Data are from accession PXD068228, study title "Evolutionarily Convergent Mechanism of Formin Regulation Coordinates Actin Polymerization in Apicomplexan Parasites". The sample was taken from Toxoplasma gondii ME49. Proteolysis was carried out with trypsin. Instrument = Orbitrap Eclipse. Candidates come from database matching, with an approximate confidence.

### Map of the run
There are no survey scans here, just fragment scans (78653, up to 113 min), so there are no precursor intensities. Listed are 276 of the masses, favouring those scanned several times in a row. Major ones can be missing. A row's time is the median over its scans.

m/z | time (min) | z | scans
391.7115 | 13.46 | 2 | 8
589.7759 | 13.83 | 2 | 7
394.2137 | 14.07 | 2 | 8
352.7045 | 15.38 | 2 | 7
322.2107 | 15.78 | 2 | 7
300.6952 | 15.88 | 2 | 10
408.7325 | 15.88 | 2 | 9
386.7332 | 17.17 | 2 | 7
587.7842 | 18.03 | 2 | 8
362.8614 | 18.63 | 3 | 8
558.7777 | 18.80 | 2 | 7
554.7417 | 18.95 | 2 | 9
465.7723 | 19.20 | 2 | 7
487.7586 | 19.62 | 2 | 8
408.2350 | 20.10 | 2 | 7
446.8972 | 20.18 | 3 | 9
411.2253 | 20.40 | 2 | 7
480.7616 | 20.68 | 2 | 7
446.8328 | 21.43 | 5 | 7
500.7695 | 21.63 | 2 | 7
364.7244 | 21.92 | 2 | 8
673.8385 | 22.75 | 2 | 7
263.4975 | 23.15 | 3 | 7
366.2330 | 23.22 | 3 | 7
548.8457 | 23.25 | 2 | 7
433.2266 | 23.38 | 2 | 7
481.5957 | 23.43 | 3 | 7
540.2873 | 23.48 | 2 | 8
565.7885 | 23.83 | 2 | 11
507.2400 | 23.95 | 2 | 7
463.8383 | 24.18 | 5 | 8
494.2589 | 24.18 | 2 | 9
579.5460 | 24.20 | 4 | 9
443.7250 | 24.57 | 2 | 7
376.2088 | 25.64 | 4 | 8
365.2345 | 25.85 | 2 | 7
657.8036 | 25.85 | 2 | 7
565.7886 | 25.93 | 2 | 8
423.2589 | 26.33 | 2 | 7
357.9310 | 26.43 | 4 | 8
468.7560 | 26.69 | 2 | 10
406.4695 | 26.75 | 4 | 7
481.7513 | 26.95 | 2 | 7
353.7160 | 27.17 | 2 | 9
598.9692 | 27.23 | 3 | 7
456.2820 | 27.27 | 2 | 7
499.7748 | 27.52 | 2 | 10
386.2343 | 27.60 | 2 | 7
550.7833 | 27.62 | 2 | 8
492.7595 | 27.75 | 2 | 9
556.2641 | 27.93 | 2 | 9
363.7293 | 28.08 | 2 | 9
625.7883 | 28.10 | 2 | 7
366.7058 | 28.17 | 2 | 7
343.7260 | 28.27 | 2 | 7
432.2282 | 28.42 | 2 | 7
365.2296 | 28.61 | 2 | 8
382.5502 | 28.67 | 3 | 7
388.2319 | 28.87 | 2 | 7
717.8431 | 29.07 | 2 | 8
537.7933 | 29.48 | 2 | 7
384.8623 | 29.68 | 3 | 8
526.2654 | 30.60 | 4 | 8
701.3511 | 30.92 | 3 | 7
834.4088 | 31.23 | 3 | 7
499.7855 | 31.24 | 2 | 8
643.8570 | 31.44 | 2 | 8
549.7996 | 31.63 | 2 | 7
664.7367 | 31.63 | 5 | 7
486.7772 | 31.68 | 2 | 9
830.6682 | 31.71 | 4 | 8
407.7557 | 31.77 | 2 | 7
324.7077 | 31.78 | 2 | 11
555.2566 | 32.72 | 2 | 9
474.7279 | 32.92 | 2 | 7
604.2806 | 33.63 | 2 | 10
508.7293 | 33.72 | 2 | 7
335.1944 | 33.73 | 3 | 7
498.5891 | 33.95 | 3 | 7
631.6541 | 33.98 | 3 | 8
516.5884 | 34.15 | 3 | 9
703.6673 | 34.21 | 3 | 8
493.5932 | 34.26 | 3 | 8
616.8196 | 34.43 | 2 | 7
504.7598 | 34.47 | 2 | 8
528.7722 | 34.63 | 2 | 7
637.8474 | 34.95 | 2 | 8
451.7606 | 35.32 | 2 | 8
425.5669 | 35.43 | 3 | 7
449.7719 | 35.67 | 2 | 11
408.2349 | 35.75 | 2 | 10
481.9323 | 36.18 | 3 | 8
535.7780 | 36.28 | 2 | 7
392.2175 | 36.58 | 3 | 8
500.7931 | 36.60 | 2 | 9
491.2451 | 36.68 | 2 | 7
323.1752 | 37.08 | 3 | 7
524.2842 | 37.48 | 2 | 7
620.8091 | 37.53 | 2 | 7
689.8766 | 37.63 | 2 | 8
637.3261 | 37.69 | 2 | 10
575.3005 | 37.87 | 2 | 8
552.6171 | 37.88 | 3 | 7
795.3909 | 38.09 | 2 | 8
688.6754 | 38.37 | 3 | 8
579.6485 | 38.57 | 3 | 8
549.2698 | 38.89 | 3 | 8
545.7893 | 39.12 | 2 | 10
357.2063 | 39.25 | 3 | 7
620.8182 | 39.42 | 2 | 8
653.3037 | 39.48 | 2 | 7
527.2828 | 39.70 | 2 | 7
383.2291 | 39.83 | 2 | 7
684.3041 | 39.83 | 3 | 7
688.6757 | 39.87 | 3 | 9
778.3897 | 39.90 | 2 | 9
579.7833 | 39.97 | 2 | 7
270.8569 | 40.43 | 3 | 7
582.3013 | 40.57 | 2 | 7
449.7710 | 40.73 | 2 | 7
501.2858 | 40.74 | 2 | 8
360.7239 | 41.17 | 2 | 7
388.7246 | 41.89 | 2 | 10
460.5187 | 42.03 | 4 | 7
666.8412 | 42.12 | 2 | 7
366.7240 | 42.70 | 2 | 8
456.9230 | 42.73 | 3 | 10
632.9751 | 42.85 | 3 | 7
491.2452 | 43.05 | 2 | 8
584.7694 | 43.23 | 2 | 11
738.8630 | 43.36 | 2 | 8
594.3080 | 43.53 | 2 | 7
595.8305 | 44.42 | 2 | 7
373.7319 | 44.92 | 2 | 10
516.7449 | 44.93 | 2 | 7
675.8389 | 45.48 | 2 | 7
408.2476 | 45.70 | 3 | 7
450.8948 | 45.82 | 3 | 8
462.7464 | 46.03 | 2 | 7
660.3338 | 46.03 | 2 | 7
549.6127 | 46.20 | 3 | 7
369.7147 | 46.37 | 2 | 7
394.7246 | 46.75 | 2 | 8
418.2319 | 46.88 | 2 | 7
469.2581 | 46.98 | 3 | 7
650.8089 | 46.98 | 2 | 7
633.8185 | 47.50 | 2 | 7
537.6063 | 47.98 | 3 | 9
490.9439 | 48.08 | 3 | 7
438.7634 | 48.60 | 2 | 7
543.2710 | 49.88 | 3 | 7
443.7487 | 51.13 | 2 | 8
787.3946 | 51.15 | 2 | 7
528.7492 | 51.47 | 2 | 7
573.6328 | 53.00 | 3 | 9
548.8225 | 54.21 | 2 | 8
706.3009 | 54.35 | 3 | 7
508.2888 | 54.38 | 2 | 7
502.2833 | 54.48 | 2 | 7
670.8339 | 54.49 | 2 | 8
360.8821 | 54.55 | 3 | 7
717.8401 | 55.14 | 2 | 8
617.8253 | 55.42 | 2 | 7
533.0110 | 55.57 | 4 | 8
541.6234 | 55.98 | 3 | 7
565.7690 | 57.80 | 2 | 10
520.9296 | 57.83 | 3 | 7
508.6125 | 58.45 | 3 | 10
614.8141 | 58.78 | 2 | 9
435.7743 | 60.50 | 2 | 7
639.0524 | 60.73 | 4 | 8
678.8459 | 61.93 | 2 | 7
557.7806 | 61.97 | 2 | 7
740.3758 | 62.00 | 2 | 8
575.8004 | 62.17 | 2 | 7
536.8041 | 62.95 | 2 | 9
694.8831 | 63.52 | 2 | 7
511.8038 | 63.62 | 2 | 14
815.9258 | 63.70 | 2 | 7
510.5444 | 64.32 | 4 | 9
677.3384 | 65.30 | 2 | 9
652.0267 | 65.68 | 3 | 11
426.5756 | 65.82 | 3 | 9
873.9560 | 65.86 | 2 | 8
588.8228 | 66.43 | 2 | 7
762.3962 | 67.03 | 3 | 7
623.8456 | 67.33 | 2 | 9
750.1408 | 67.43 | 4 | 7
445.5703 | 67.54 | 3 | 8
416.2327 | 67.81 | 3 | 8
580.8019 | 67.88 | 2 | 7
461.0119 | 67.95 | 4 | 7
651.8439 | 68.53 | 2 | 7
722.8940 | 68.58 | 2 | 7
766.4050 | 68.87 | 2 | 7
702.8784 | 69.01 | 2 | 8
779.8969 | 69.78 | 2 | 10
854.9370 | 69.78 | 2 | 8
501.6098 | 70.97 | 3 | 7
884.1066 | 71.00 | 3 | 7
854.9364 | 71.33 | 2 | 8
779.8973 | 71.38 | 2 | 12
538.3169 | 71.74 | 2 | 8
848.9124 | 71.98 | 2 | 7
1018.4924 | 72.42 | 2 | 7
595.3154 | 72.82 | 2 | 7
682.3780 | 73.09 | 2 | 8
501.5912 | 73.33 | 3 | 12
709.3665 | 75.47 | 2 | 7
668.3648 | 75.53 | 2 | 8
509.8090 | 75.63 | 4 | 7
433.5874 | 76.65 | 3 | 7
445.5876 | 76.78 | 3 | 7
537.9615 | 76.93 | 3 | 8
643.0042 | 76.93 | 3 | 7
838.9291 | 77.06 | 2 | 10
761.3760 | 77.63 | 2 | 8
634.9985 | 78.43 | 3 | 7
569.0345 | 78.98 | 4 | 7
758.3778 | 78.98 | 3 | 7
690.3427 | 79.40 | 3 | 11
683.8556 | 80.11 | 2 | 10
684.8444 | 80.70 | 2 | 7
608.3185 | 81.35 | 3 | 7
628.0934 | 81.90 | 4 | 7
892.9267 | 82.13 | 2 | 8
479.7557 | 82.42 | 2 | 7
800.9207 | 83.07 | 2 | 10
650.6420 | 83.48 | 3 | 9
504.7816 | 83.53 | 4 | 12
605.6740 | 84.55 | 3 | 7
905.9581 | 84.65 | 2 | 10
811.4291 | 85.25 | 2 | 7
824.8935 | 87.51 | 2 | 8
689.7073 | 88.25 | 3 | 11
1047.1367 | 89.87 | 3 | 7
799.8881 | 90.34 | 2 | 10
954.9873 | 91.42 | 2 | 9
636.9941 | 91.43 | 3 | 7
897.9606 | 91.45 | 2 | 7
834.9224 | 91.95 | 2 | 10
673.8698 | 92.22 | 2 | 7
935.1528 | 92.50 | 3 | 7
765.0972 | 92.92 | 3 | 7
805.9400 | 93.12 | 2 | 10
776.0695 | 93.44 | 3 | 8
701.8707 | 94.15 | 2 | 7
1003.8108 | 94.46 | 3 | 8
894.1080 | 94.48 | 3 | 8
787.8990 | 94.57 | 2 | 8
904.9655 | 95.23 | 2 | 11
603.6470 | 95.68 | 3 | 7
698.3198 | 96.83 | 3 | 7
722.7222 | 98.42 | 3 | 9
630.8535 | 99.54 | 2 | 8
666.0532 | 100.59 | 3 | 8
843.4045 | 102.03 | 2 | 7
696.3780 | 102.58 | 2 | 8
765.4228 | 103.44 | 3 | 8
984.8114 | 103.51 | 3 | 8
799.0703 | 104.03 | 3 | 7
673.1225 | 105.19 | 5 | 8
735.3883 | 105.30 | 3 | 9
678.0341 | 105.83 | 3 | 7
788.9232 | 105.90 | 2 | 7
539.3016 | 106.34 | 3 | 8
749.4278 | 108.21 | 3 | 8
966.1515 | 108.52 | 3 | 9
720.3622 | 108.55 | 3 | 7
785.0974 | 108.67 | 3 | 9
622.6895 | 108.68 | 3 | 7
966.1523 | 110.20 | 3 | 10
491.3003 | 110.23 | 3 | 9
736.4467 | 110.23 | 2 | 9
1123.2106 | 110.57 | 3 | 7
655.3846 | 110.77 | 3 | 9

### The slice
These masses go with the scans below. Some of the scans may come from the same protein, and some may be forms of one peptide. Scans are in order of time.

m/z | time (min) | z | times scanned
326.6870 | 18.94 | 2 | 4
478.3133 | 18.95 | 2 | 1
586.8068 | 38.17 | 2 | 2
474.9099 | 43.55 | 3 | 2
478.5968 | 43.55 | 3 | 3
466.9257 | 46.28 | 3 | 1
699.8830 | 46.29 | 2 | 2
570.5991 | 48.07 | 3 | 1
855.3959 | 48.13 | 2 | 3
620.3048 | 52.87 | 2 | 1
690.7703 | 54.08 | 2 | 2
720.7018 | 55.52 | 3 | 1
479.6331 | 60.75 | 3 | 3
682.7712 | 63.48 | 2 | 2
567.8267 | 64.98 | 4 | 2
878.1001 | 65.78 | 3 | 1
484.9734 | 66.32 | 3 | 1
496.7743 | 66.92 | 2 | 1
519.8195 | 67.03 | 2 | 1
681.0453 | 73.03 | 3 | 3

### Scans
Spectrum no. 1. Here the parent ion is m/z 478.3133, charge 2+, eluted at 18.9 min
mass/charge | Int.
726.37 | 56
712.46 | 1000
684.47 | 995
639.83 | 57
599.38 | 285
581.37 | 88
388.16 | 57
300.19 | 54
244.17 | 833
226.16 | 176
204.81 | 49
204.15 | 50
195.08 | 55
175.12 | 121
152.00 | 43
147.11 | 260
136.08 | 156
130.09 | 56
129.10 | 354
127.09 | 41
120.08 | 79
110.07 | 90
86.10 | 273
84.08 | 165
Peptide: EK[Trimethyl]VVTIPK
Estimated probability: 90%
Assignments:
  147.11 y1
  244.17 y2
  300.19 b2
  599.38 b5
  712.46 b6
  129.10 y1-H2O
  130.09 y1-NH3
  226.16 y2-H2O
  581.37 b5-H2O
  684.47 a6
  84.08 K-NH3 immonium
  86.10 L/I immonium

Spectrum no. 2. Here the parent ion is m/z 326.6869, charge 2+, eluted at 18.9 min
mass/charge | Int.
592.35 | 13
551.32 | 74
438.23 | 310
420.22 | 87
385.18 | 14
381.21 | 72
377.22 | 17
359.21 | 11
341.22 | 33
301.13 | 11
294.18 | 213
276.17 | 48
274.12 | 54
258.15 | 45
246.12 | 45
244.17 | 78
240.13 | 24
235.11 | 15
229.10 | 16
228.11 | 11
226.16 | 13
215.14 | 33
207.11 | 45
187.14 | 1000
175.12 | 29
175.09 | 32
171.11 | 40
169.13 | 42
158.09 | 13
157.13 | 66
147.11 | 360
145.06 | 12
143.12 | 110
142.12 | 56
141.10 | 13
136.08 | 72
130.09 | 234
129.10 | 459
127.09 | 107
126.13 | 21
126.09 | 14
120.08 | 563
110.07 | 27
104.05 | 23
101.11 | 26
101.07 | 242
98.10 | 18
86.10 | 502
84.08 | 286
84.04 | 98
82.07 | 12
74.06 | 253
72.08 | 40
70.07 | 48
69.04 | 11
Peptide: not identified

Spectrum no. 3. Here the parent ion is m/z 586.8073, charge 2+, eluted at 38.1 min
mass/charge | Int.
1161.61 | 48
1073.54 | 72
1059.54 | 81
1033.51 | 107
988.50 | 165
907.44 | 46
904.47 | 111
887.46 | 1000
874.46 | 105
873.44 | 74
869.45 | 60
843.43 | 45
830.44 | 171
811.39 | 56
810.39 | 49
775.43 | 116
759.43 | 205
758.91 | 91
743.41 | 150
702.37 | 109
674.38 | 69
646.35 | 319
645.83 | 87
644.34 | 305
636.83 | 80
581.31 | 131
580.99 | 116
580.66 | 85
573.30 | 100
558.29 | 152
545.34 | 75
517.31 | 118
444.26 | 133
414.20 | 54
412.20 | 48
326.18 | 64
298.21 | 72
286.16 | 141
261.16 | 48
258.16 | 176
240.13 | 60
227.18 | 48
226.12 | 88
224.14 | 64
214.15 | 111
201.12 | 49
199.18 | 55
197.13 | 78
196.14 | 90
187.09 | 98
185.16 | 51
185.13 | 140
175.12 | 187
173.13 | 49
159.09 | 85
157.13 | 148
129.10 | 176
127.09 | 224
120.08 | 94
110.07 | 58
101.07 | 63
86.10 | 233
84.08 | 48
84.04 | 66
Peptide: VWGSVAETPAR
Estimated probability: 99%
Assignments:
  175.12 y1
  444.26 y4
  573.30 y5
  644.34 y6
  743.41 y7
  830.44 y8
  887.46 y9
  1073.54 y10
  286.16 b2
  326.18 y3-NH3
  869.45 y9-H2O
  412.20 b4-H2O
  258.16 a2
  84.04 E-H2O immonium
  159.09 W immonium

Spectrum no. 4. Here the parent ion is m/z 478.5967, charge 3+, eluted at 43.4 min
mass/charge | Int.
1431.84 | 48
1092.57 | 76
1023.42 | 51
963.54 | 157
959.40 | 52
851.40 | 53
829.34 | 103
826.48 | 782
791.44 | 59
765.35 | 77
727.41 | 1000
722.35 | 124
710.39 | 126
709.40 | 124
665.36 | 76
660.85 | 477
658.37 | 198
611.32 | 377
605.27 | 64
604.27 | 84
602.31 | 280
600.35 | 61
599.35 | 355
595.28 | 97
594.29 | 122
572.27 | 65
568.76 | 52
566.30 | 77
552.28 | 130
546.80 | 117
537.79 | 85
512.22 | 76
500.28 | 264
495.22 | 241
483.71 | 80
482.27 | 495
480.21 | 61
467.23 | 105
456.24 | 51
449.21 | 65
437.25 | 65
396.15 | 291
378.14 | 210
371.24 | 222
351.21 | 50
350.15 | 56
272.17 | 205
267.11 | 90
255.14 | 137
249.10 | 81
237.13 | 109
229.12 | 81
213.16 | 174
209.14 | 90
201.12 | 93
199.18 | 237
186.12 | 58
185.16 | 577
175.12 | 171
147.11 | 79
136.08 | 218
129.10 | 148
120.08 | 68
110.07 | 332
Peptide: IVEEHVQVEVPR
Estimated probability: 99%
Assignments:
  175.12 y1
  272.17 y2
  371.24 y3
  186.12 y3++
  500.28 y4
  599.35 y5
  727.41 y6
  826.48 y7
  963.54 y8
  482.27 y8++
  546.80 y9++
  611.32 y10++
  660.85 y11++
  213.16 b2
  255.14 y2-NH3
  709.40 y6-H2O
  710.39 y6-NH3
  537.79 y9-H2O++
  602.31 y10-H2O++
  185.16 a2
  201.12 VE-CO internal
  209.14 HV-CO internal
  229.12 VE internal
  237.13 HV internal
  249.10 EH-H2O internal
  267.11 EH internal
  378.14 EEH-H2O internal
  396.15 EEH internal
  495.22 VEEH internal
  110.07 H immonium

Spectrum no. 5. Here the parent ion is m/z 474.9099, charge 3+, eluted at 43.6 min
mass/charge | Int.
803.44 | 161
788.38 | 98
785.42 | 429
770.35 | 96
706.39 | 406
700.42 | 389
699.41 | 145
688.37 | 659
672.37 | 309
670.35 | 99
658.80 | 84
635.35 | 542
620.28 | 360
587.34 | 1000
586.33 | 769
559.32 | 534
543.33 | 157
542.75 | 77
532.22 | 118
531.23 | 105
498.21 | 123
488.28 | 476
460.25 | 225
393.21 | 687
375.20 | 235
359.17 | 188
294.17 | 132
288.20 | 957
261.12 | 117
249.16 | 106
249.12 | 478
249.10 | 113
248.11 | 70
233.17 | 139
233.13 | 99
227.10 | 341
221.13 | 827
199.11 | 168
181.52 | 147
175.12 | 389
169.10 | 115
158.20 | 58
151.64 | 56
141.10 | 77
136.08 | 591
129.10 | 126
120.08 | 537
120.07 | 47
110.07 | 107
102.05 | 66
Peptide: QHGPEAPAFLAER
Estimated probability: 99%
Assignments:
  175.12 y1
  375.20 y3
  488.28 y4
  635.35 y5
  706.39 y6
  803.44 y7
  620.28 b6
  359.17 b7++
  788.38 b8
  248.11 b2-H2O
  249.10 b2-NH3
  531.23 b5-H2O
  532.22 b5-NH3
  770.35 b8-H2O
  141.10 AP-CO internal
  169.10 AP internal
  199.11 PE-CO internal
  227.10 PE internal
  102.05 E immonium
  110.07 H immonium
  120.08 F immonium

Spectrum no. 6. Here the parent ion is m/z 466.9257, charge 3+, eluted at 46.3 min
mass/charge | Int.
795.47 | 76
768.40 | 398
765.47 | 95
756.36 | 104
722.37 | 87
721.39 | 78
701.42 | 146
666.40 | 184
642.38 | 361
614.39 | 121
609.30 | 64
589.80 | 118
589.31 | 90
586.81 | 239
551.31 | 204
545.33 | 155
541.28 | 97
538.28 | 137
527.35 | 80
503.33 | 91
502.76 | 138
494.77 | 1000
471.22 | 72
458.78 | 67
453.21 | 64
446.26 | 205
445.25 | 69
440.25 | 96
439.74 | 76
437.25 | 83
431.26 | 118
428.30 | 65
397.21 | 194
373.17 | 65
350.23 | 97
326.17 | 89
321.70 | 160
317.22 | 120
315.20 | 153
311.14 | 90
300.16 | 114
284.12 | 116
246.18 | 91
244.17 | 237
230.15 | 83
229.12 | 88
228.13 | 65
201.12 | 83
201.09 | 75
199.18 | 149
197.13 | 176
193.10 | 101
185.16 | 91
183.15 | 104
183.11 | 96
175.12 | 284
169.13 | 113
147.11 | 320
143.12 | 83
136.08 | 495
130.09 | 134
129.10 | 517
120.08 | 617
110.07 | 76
Peptide: QVGGEVGASSVLAPK
Estimated probability: 90%
Assignments:
  147.11 y1
  244.17 y2
  315.20 y3
  527.35 y5
  614.39 y6
  701.42 y7
  228.13 b2
  471.22 b5
  129.10 y1-H2O
  130.09 y1-NH3
  453.21 b5-H2O
  609.30 b7-H2O

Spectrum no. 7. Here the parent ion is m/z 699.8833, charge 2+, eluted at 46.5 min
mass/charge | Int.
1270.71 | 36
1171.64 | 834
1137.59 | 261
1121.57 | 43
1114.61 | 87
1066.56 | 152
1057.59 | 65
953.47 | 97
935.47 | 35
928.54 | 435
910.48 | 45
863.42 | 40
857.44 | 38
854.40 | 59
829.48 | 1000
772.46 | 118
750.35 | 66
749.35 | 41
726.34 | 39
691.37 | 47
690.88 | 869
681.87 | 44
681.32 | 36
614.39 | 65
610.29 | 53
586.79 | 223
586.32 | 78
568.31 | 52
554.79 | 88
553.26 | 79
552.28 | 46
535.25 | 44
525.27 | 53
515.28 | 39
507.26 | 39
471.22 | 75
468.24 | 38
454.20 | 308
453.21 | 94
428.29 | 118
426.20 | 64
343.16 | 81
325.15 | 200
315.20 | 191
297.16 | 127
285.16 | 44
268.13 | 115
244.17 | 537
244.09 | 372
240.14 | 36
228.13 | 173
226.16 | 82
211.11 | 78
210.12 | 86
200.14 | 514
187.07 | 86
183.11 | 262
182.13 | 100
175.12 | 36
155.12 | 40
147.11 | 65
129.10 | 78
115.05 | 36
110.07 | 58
The same neutral mass as scan 6, at another charge and at about the same time. Recurring here: that scan's b2, b5, y1, y2, y3 and y6.
Peptide: QVGGEVGASSVLAPK
Estimated probability: 99%
Assignments:
  147.11 y1
  244.17 y2
  315.20 y3
  428.29 y4
  614.39 y6
  772.46 y8
  829.48 y9
  928.54 y10
  1057.59 y11
  1114.61 y12
  1171.64 y13
  586.32 y13++
  1270.71 y14
  228.13 b2
  285.16 b3
  471.22 b5
  129.10 y1-H2O
  226.16 y2-H2O
  210.12 b2-H2O
  211.11 b2-NH3
  268.13 b3-NH3
  325.15 b4-NH3
  453.21 b5-H2O
  454.20 b5-NH3
  552.28 b6-H2O
  553.26 b6-NH3
  610.29 b7-NH3
  681.32 b8-NH3
  854.40 b10-H2O
  953.47 b11-H2O
  1066.56 b12-H2O
  1137.59 b13-H2O
  200.14 a2
  690.88 precursor-H2O++
  691.37 precursor-NH3++
  115.05 GG internal
  187.07 GE internal
  244.09 GGE internal
  343.16 VGGE internal

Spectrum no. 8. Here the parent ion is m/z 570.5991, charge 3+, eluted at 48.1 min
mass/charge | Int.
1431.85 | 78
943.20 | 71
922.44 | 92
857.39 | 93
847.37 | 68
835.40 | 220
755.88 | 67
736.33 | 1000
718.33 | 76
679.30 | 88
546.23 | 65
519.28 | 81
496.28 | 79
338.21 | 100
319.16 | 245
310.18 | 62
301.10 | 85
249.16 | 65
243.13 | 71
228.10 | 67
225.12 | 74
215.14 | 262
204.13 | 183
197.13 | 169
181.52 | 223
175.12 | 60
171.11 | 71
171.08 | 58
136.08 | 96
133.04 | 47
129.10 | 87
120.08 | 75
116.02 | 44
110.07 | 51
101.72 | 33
Peptide: EILGTC[Carbamidomethyl]NSVGC[Carbamidomethyl]TVDGK
Estimated probability: 99%
Assignments:
  204.13 y2
  319.16 y3
  519.28 y5
  679.30 y6
  736.33 y7
  835.40 y8
  922.44 y9
  243.13 b2
  129.10 y1-H2O
  718.33 y7-H2O
  225.12 b2-H2O
  338.21 b3-H2O
  496.28 b5-H2O
  857.39 b8-H2O
  215.14 a2
  171.11 LG internal
  133.04 C(cam) immonium

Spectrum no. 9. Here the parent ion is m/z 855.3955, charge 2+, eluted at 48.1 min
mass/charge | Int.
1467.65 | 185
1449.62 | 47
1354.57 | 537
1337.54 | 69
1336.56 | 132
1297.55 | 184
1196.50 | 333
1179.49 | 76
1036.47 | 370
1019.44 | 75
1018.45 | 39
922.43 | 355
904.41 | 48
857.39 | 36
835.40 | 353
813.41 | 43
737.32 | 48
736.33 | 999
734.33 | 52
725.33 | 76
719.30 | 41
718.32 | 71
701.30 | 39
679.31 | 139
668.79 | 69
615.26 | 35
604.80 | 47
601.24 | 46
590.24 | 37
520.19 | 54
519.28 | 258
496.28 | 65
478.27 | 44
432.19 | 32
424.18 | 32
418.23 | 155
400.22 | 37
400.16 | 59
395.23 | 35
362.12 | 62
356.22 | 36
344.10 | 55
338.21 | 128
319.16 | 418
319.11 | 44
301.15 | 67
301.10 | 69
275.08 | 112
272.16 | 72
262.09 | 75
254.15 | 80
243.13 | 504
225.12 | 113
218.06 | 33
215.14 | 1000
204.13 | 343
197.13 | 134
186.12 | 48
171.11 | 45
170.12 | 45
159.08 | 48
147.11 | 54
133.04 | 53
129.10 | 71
Same neutral mass as scan 8, in a different charge state and at about the same time. Shared peaks include that scan's b2, y2, y3, y5, y6, y7, y8 and y9.
Peptide: EILGTC[Carbamidomethyl]NSVGC[Carbamidomethyl]TVDGK
Estimated probability: 99%
Assignments:
  147.11 y1
  204.13 y2
  319.16 y3
  418.23 y4
  519.28 y5
  679.31 y6
  736.33 y7
  835.40 y8
  922.43 y9
  1036.47 y10
  1196.50 y11
  1297.55 y12
  1354.57 y13
  1467.65 y14
  734.33 y14++
  243.13 b2
  356.22 b3
  129.10 y1-H2O
  186.12 y2-H2O
  301.15 y3-H2O
  400.22 y4-H2O
  718.32 y7-H2O
  719.30 y7-NH3
  904.41 y9-H2O
  1018.45 y10-H2O
  1019.44 y10-NH3
  1179.49 y11-NH3
  590.24 y11-NH3++
  1336.56 y13-H2O
  1337.54 y13-NH3
  668.79 y13-H2O++
  725.33 y14-H2O++
  225.12 b2-H2O
  338.21 b3-H2O
  395.23 b4-H2O
  496.28 b5-H2O
  857.39 b8-H2O
  215.14 a2
  159.08 GT internal
  171.11 LG internal
  218.06 GC[Carbamidomethyl] internal
  262.09 TC[Carbamidomethyl] internal
  275.08 C[Carbamidomethyl]N internal
  344.10 C[Carbamidomethyl]NS-H2O internal
  362.12 C[Carbamidomethyl]NS internal
  432.19 LGTC[Carbamidomethyl] internal
  133.04 C(cam) immonium

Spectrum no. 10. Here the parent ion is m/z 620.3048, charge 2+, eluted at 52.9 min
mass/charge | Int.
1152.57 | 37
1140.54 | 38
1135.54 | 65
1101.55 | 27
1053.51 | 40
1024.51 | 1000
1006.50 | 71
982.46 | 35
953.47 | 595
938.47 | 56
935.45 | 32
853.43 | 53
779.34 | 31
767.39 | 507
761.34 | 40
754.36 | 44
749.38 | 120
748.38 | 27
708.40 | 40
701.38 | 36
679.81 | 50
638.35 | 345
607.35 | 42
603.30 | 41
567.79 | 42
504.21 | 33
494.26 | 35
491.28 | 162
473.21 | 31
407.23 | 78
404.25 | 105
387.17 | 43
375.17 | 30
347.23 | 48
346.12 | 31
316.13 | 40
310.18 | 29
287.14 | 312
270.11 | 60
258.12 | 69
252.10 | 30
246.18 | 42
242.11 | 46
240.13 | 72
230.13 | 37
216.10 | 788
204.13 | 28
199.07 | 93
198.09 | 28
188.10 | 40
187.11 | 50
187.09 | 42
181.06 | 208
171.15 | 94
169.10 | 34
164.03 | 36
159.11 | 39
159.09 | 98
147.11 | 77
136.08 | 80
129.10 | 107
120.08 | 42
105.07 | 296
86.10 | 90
Peptide: SQAWEFSGTVK
Estimated probability: 99%
Assignments:
  147.11 y1
  246.18 y2
  347.23 y3
  404.25 y4
  491.28 y5
  638.35 y6
  767.39 y7
  953.47 y8
  1024.51 y9
  1152.57 y10
  216.10 b2
  287.14 b3
  473.21 b4
  129.10 y1-H2O
  749.38 y7-H2O
  935.45 y8-H2O
  1006.50 y9-H2O
  1135.54 y10-NH3
  198.09 b2-H2O
  199.07 b2-NH3
  270.11 b3-NH3
  188.10 a2
  230.13 AW-CO internal
  258.12 AW internal
  316.13 WE internal
  120.08 F immonium
  159.09 W immonium

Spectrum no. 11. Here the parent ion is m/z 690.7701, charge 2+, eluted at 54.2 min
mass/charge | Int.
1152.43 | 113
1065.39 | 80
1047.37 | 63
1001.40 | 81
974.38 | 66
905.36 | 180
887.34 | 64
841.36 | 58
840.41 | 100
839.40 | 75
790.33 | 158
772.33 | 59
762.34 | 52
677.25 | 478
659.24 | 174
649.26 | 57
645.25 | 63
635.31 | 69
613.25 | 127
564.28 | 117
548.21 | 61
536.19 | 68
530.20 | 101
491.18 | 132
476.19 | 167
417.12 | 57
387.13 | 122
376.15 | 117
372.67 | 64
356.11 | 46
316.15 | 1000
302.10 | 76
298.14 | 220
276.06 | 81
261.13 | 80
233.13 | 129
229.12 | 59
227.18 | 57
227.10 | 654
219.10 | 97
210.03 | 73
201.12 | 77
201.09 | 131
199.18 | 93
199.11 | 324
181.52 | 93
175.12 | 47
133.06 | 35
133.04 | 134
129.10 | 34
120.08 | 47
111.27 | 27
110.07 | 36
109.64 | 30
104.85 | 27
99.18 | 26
Peptide: M[Oxidation]LDDGEIDC[Carbamidomethyl]PEA
Estimated probability: 99%
Assignments:
  219.10 y2
  316.15 y3
  476.19 y4
  261.13 b2
  376.15 b3
  491.18 b4
  548.21 b5
  677.25 b6
  790.33 b7
  905.36 b8
  1065.39 b9
  201.09 y2-H2O
  298.14 y3-H2O
  613.25 b6-CH4SO
  659.24 b6-H2O
  772.33 b7-H2O
  841.36 b8-CH4SO
  887.34 b8-H2O
  1047.37 b9-H2O
  233.13 a2
  649.26 a6
  762.34 a7
  199.11 PE-CO internal
  201.12 LD-CO internal
  227.10 PE internal
  229.12 LD internal
  276.06 DC[Carbamidomethyl] internal
  302.10 DGE internal
  387.13 C[Carbamidomethyl]PE internal
  417.12 DDGE internal
  133.04 C(cam) immonium

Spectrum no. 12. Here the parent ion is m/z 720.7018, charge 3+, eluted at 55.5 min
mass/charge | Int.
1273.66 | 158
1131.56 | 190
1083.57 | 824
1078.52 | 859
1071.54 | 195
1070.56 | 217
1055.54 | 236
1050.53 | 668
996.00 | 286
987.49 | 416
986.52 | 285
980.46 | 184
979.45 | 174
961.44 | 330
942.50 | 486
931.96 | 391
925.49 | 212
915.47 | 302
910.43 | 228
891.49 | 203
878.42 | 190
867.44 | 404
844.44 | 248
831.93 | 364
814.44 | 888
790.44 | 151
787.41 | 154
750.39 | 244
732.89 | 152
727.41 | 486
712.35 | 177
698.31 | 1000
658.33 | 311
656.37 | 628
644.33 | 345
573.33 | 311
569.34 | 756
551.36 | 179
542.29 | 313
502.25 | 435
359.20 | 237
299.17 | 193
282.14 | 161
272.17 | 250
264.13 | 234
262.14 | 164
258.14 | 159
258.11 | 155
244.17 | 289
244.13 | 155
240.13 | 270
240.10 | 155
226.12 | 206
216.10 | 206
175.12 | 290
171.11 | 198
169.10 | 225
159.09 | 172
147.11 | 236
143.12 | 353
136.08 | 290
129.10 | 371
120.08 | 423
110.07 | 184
Peptide: GTSSVAGLSQTTQQSASPLSPR
Estimated probability: 90%
Assignments:
  175.12 y1
  272.17 y2
  359.20 y3
  569.34 y5
  656.37 y6
  727.41 y7
  814.44 y8
  942.50 y9
  1070.56 y10
  240.13 SVA-H2O internal
  258.14 SVA internal
Likely interfering peptide: REPDAEPPSVPAASLAAPEEK (3+, m/z 721.03): y1 147.11, y4 502.25, b6 698.31, y8 844.44, b9 979.45, y10 986.52, b10 1078.52, y11 1083.57

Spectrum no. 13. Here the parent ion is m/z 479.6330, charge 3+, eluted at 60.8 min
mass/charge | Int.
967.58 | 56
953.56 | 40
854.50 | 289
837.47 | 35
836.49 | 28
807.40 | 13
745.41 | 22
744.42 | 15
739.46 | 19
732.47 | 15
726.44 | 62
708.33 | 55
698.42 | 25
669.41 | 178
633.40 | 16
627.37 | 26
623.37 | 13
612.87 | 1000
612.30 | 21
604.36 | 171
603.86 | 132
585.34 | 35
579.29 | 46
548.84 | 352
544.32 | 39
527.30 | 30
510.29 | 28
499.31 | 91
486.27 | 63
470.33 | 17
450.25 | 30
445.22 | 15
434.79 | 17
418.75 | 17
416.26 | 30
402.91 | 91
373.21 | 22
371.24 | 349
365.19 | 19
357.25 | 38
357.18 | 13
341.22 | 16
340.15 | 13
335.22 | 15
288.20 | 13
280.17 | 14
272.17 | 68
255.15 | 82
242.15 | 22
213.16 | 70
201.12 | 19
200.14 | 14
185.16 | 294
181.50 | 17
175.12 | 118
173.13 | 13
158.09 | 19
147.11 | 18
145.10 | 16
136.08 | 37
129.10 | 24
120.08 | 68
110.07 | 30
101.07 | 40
Peptide: VIQVEK[Trimethyl]IVDVPR
Estimated probability: 90%
Assignments:
  175.12 y1
  272.17 y2
  371.24 y3
  486.27 y4
  585.34 y5
  698.42 y6
  434.79 y7++
  499.31 y8++
  548.84 y9++
  612.87 y10++
  669.41 y11++
  213.16 b2
  341.22 b3
  158.09 y1-NH3
  255.15 y2-NH3
  603.86 y10-H2O++
  604.36 y10-NH3++
  623.37 b11-NH3++
  185.16 a2
  242.15 IQ internal
  357.18 QVE internal
  101.07 Q immonium

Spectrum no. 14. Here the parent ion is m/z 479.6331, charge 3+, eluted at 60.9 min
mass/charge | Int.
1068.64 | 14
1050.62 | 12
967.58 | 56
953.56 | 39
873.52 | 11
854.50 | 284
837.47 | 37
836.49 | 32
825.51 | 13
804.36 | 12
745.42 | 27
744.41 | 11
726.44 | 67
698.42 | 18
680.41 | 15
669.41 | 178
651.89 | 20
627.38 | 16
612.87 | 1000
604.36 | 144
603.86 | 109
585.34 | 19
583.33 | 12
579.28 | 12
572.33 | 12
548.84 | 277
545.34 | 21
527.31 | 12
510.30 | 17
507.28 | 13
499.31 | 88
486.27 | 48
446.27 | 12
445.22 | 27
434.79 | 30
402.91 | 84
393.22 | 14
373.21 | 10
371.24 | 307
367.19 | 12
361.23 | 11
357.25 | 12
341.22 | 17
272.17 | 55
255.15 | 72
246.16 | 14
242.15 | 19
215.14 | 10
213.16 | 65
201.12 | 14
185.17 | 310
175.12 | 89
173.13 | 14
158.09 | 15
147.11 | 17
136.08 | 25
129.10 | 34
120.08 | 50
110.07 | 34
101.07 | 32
Same precursor as scan 13 and at about the same time. Recurring here: that scan's y4, y5, y6, y7++, y8++, y9++, y10++ and y11++.
Peptide: VIQVEK[Trimethyl]IVDVPR
Estimated probability: 90%
Assignments:
  175.12 y1
  272.17 y2
  371.24 y3
  486.27 y4
  585.34 y5
  698.42 y6
  434.79 y7++
  499.31 y8++
  548.84 y9++
  612.87 y10++
  669.41 y11++
  213.16 b2
  341.22 b3
  158.09 y1-NH3
  255.15 y2-NH3
  680.41 y6-H2O
  603.86 y10-H2O++
  604.36 y10-NH3++
  361.23 b6-H2O++
  185.17 a2
  242.15 IQ internal
  101.07 Q immonium

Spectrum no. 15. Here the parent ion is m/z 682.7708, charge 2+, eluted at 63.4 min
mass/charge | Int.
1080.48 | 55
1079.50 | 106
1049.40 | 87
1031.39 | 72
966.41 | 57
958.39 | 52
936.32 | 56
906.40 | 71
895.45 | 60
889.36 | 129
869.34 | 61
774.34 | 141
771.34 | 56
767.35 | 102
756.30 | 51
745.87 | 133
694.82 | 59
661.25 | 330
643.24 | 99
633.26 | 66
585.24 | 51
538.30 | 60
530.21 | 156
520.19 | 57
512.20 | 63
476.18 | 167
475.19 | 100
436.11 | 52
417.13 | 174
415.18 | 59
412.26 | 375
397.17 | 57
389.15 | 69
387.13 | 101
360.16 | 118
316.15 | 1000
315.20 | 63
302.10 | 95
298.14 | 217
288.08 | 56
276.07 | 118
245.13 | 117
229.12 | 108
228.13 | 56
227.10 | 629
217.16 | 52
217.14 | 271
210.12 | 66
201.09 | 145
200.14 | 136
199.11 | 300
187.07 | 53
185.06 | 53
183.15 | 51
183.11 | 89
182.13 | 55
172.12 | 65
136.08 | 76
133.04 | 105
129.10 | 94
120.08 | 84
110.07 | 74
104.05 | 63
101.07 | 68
Relative to scan 11, the neutral mass is about 16.00 Da lighter. Recurring here: scan 11's y3 and y4. Shifted by that mass: scan 11's b2 to 245.13, b3 to 360.16, b4 to 475.19, b6 to 661.25, b7 to 774.34.
Peptide: MLDDGEIDC[Carbamidomethyl]PEA
Estimated probability: 99%
Assignments:
  316.15 y3
  476.18 y4
  245.13 b2
  360.16 b3
  475.19 b4
  661.25 b6
  774.34 b7
  889.36 b8
  1049.40 b9
  201.09 y2-H2O
  298.14 y3-H2O
  643.24 b6-H2O
  1031.39 b9-H2O
  217.14 a2
  633.26 a6
  288.08 DDG internal
  302.10 DGE internal
  387.13 C[Carbamidomethyl]PE internal
  389.15 IDC[Carbamidomethyl] internal
  415.18 DGEI internal
  417.13 DDGE internal
  104.05 M immonium
  133.04 C(cam) immonium

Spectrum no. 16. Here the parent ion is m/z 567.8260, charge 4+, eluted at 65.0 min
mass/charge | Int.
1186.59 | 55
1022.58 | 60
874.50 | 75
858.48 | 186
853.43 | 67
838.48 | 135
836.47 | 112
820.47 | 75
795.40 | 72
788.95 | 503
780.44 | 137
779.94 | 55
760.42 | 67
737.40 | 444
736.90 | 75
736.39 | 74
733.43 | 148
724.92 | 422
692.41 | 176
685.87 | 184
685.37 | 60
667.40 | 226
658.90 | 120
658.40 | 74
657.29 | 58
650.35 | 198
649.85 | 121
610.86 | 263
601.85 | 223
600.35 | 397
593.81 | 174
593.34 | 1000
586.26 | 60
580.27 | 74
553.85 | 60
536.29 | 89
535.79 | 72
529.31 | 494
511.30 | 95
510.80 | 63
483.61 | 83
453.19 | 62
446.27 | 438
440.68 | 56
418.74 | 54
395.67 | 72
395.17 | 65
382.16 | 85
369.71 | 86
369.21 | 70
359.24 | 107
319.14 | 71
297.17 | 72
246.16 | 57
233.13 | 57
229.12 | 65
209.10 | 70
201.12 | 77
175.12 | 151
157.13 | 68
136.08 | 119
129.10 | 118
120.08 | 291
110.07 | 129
Peptide: VK[Trimethyl]NIKHSGNLSLDQVFSIAR
Estimated probability: 40%
Other contenders: VKNIK[Trimethyl]HSGNLSLDQVFSIAR, probability 40%; another sequence or form, probability 20%
Assignments (top candidate):
  175.12 y1
  246.16 y2
  359.24 y3
  446.27 y4
  593.34 y5
  297.17 y5++
  692.41 y6
  820.47 y7
  510.80 b9++
  610.86 b11++
  667.40 b12++
  724.92 b13++
  483.61 b13+++
  788.95 b14++
  838.48 b15++
  601.85 b11-H2O++
  658.40 b12-H2O++
  779.94 b14-H2O++
  201.12 LS internal
  229.12 LD internal
  110.07 H immonium
  120.08 F immonium

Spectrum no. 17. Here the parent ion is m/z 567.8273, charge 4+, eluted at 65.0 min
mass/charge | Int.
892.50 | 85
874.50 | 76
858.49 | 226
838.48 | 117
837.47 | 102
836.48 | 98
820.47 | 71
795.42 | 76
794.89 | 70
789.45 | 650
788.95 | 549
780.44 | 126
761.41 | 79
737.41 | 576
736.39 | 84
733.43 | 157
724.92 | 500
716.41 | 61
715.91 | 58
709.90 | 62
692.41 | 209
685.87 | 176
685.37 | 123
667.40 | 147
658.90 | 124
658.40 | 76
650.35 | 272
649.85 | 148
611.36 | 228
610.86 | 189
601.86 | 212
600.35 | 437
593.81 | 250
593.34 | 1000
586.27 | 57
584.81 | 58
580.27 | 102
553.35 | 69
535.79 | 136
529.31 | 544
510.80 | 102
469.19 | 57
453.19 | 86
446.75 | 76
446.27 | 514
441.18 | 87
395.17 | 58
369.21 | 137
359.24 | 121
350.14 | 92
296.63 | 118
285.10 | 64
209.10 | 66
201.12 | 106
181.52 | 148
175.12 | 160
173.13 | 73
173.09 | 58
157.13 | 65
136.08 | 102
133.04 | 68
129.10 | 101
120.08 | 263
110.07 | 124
Peptide: VK[Trimethyl]NIKHSGNLSLDQVFSIAR
Estimated probability: 20%
Other contenders: VKNIK[Trimethyl]HSGNLSLDQVFSIAR, probability 20%; another sequence or form, probability 60%
Assignments (top candidate):
  175.12 y1
  359.24 y3
  446.27 y4
  593.34 y5
  692.41 y6
  820.47 y7
  510.80 b9++
  610.86 b11++
  667.40 b12++
  724.92 b13++
  788.95 b14++
  838.48 b15++
  601.86 b11-H2O++
  658.40 b12-H2O++
  658.90 b12-NH3++
  715.91 b13-H2O++
  716.41 b13-NH3++
  780.44 b14-NH3++
  173.13 LS-CO internal
  201.12 LS internal
  110.07 H immonium
  120.08 F immonium
  611.36 b11++ 13C
  789.45 b14++ 13C

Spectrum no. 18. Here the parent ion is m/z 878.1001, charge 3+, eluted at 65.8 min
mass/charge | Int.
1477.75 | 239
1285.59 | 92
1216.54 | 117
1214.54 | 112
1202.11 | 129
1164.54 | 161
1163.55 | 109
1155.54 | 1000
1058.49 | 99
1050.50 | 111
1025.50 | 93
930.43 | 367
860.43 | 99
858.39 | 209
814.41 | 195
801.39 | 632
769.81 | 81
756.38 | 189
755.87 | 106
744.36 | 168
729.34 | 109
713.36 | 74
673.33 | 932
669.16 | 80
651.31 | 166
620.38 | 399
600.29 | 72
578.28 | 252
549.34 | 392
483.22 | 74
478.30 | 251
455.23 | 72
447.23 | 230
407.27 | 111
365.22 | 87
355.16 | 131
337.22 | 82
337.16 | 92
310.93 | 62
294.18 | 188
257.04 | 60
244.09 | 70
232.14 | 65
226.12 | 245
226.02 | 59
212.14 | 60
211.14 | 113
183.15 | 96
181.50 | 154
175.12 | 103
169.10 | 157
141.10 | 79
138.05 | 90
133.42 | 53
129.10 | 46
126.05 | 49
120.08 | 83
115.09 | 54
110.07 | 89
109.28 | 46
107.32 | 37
Peptide: APPVLAAPTSSLNEEPQEGAPESQGR
Estimated probability: 99%
Assignments:
  175.12 y1
  232.14 y2
  447.23 y4
  673.33 y6
  744.36 y7
  801.39 y8
  930.43 y9
  1058.49 y10
  1155.54 y11
  578.28 y11++
  169.10 b2
  365.22 b4
  478.30 b5
  549.34 b6
  620.38 b7
  1477.75 b15
  141.10 a2
  337.22 a4
  226.12 PQ internal
  244.09 NE internal
  294.18 PPV internal
  355.16 EPQ internal
  407.27 PPVL internal
  483.22 PQEGA internal

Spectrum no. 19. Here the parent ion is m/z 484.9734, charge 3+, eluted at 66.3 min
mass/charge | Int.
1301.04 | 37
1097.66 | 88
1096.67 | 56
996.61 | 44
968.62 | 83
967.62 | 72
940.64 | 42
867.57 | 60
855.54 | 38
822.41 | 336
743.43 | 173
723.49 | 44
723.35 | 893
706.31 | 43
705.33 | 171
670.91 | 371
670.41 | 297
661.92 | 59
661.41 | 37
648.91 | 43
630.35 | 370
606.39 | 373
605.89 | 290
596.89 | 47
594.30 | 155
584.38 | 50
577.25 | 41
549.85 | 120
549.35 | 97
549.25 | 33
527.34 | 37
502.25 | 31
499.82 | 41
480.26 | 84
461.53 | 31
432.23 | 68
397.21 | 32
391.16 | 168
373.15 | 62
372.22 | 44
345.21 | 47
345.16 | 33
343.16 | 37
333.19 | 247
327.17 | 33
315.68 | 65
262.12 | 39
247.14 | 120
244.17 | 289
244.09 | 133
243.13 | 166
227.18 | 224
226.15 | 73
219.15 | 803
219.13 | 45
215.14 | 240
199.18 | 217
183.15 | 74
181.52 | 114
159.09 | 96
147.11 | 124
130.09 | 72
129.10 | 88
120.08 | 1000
Peptide: IEIVEK[Trimethyl]IIQTPK
Estimated probability: 85%
Other contenders: another sequence or form, probability 15%
Assignments:
  147.11 y1
  244.17 y2
  345.21 y3
  499.82 y8++
  549.35 y9++
  605.89 y10++
  670.41 y11++
  243.13 b2
  129.10 y1-H2O
  130.09 y1-NH3
  226.15 y2-H2O
  596.89 y10-H2O++
  661.41 y11-H2O++
  215.14 a2
  549.85 y9++ 13C
  606.39 y10++ 13C
  670.91 y11++ 13C

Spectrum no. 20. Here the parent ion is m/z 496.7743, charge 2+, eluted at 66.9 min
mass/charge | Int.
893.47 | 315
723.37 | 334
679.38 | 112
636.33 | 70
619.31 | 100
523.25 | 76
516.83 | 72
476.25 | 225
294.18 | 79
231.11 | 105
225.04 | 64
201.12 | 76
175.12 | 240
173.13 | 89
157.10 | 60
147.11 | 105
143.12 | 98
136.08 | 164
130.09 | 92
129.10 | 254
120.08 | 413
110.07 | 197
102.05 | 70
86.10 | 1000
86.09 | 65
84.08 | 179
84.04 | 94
Peptide: VGLSLDNFK
Estimated probability: 99%
Assignments:
  147.11 y1
  294.18 y2
  523.25 y4
  636.33 y5
  723.37 y6
  893.47 y8
  157.10 b2
  130.09 y1-NH3
  619.31 y5-NH3
  129.10 a2
  173.13 LS-CO internal
  201.12 LS internal
  84.08 K-NH3 immonium
  86.10 L/I immonium
  120.08 F immonium

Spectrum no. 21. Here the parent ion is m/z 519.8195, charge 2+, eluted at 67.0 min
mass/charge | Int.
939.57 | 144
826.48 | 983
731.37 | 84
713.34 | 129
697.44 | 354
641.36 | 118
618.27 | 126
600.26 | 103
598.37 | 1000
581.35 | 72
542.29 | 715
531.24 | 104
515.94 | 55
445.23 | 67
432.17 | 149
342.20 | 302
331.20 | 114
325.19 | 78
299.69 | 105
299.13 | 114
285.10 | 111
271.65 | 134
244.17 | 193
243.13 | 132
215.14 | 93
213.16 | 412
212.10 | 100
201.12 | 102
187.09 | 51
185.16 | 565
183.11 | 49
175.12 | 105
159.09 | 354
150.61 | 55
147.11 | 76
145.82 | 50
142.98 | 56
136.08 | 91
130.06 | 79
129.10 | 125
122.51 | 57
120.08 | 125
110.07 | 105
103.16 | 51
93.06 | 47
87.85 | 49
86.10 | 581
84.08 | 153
Peptide: VLEVPNIVR
Estimated probability: 99%
Assignments:
  175.12 y1
  598.37 y5
  299.69 y5++
  697.44 y6
  826.48 y7
  939.57 y8
  213.16 b2
  342.20 b3
  185.16 a2
  212.10 PN internal
  215.14 LE-CO internal
  243.13 LE internal
  325.19 PNI internal
  86.10 L/I immonium
Likely interfering peptide: M[Oxidation]HFVSLWVPNSPK (3+, m/z 519.93): y1 147.11, y2 244.17, b2 285.10, y3 331.20, b3 432.17, b4 531.24, y5 542.29, b5 618.27, y6 641.36

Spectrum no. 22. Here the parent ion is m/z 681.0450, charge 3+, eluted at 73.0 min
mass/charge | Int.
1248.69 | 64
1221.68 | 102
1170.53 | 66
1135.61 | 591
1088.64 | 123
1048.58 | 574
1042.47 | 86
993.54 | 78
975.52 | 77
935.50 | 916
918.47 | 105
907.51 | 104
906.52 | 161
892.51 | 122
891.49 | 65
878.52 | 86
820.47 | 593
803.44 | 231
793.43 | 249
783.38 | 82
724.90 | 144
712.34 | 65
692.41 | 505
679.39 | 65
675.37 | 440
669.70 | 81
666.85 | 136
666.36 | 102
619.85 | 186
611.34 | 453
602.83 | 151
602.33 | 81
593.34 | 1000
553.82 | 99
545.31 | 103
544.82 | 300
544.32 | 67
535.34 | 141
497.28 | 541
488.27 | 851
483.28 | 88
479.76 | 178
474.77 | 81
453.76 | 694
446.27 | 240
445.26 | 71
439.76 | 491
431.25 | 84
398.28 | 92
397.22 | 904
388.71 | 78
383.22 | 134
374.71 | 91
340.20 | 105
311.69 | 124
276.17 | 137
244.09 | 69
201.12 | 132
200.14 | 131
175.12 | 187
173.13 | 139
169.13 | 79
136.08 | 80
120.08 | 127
Peptide: NIK[Trimethyl]HSGNLSLDQVFSIAR
Estimated probability: 85%
Other contenders: another sequence or form, probability 15%
Assignments:
  175.12 y1
  446.27 y4
  593.34 y5
  692.41 y6
  820.47 y7
  935.50 y8
  1048.58 y9
  1135.61 y10
  1248.69 y11
  907.51 y16++
  398.28 b3
  535.34 b4
  311.69 b5++
  679.39 b6
  340.20 b6++
  793.43 b7
  397.22 b7++
  906.52 b8
  453.76 b8++
  993.54 b9
  497.28 b9++
  553.82 b10++
  1221.68 b11
  611.34 b11++
  675.37 b12++
  724.90 b13++
  803.44 y7-NH3
  918.47 y8-NH3
  388.71 b7-NH3++
  445.26 b8-NH3++
  975.52 b9-H2O
  488.27 b9-H2O++
  1088.64 b10-H2O
  544.82 b10-H2O++
  545.31 b10-NH3++
  602.33 b11-H2O++
  602.83 b11-NH3++
  666.36 b12-H2O++
  666.85 b12-NH3++
  200.14 a2
  878.52 a8
  173.13 LS-CO internal
  201.12 LS internal
  244.09 DQ internal
  120.08 F immonium

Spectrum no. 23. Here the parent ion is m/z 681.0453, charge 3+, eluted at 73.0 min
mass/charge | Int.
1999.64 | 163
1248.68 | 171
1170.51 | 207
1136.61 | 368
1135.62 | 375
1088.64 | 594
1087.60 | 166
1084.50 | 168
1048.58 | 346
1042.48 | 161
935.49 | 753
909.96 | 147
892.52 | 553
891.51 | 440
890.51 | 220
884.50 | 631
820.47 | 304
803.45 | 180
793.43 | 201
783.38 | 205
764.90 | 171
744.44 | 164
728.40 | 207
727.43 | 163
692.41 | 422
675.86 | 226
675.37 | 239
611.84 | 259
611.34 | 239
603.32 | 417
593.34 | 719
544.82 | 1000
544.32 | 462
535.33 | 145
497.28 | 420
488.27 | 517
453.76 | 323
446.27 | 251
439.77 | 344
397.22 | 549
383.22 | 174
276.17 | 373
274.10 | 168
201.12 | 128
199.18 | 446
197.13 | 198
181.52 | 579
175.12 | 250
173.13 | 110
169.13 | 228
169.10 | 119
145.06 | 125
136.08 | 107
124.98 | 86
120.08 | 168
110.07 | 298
Same precursor as scan 22 and at about the same time. Shared peaks include that scan's y4, y5, y6, y7, y8, y9, y10 and y11.
Peptide: NIK[Trimethyl]HSGNLSLDQVFSIAR
Estimated probability: 85%
Other contenders: another sequence or form, probability 15%
Assignments:
  175.12 y1
  446.27 y4
  593.34 y5
  692.41 y6
  820.47 y7
  935.49 y8
  1048.58 y9
  1135.62 y10
  1248.68 y11
  535.33 b4
  793.43 b7
  397.22 b7++
  453.76 b8++
  497.28 b9++
  611.34 b11++
  675.37 b12++
  803.45 y7-NH3
  488.27 b9-H2O++
  1088.64 b10-H2O
  544.82 b10-H2O++
  145.06 SG internal
  173.13 LS-CO internal
  201.12 LS internal
  110.07 H immonium
  120.08 F immonium
  611.84 b11++ 13C

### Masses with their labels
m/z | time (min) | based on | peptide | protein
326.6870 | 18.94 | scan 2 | unknown | -
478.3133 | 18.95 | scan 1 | EK[Trimethyl]VVTIPK | ALV6
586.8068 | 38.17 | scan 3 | VWGSVAETPAR | ALV6
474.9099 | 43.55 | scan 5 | QHGPEAPAFLAER | ALV6
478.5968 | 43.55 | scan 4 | IVEEHVQVEVPR | ALV6
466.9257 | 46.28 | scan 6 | QVGGEVGASSVLAPK | RPL12
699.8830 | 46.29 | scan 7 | QVGGEVGASSVLAPK | RPL12
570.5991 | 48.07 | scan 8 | EILGTC[Carbamidomethyl]NSVGC[Carbamidomethyl]TVDGK | RPL12
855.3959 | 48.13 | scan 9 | EILGTC[Carbamidomethyl]NSVGC[Carbamidomethyl]TVDGK | RPL12
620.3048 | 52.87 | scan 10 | SQAWEFSGTVK | RPL12
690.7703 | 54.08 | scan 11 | M[Oxidation]LDDGEIDC[Carbamidomethyl]PEA | RPL12
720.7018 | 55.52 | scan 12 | GTSSVAGLSQTTQQSASPLSPR | ALV6
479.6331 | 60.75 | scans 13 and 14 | VIQVEK[Trimethyl]IVDVPR | ALV6
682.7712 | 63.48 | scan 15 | MLDDGEIDC[Carbamidomethyl]PEA | RPL12
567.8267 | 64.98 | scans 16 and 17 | VK[Trimethyl]NIKHSGNLSLDQVFSIAR (site uncertain) | RPL12
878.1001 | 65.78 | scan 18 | APPVLAAPTSSLNEEPQEGAPESQGR | Tetratricopeptide repeat-containing protein (A0A125YYD1)
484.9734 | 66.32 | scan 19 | IEIVEK[Trimethyl]IIQTPK | ALV6
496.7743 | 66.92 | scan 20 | VGLSLDNFK | Tetratricopeptide repeat-containing protein (A0A125YYD1)
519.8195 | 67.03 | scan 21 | VLEVPNIVR | ALV6
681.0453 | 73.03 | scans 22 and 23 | NIK[Trimethyl]HSGNLSLDQVFSIAR | RPL12

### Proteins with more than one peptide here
- Scans 1, 3, 4, 5, 12, 13, 14, 19 and 21: 8 peptides of Alveolin domain containing intermediate filament IMC9 (ALV6, S8EUK4). These scans cover residues 145-157, 160-170, 354-362, 364-371, 420-443, 564-575 and 685-706 of its 726 residues.
- Scans 6, 7, 8, 9, 10, 11, 15, 16, 22 and 23: 6 peptides of Ribosomal protein RPL12 (RPL12, A0A125YT49). These scans cover residues 17-31, 95-114, 120-146 and 154-165 of its 165 residues. Scan 17 may belong here too.
- Scans 18 and 20: 2 peptides of Tetratricopeptide repeat-containing protein (TGME49_247000, A0A125YYD1). These scans cover residues 300-325 and 852-860 of its 888 residues.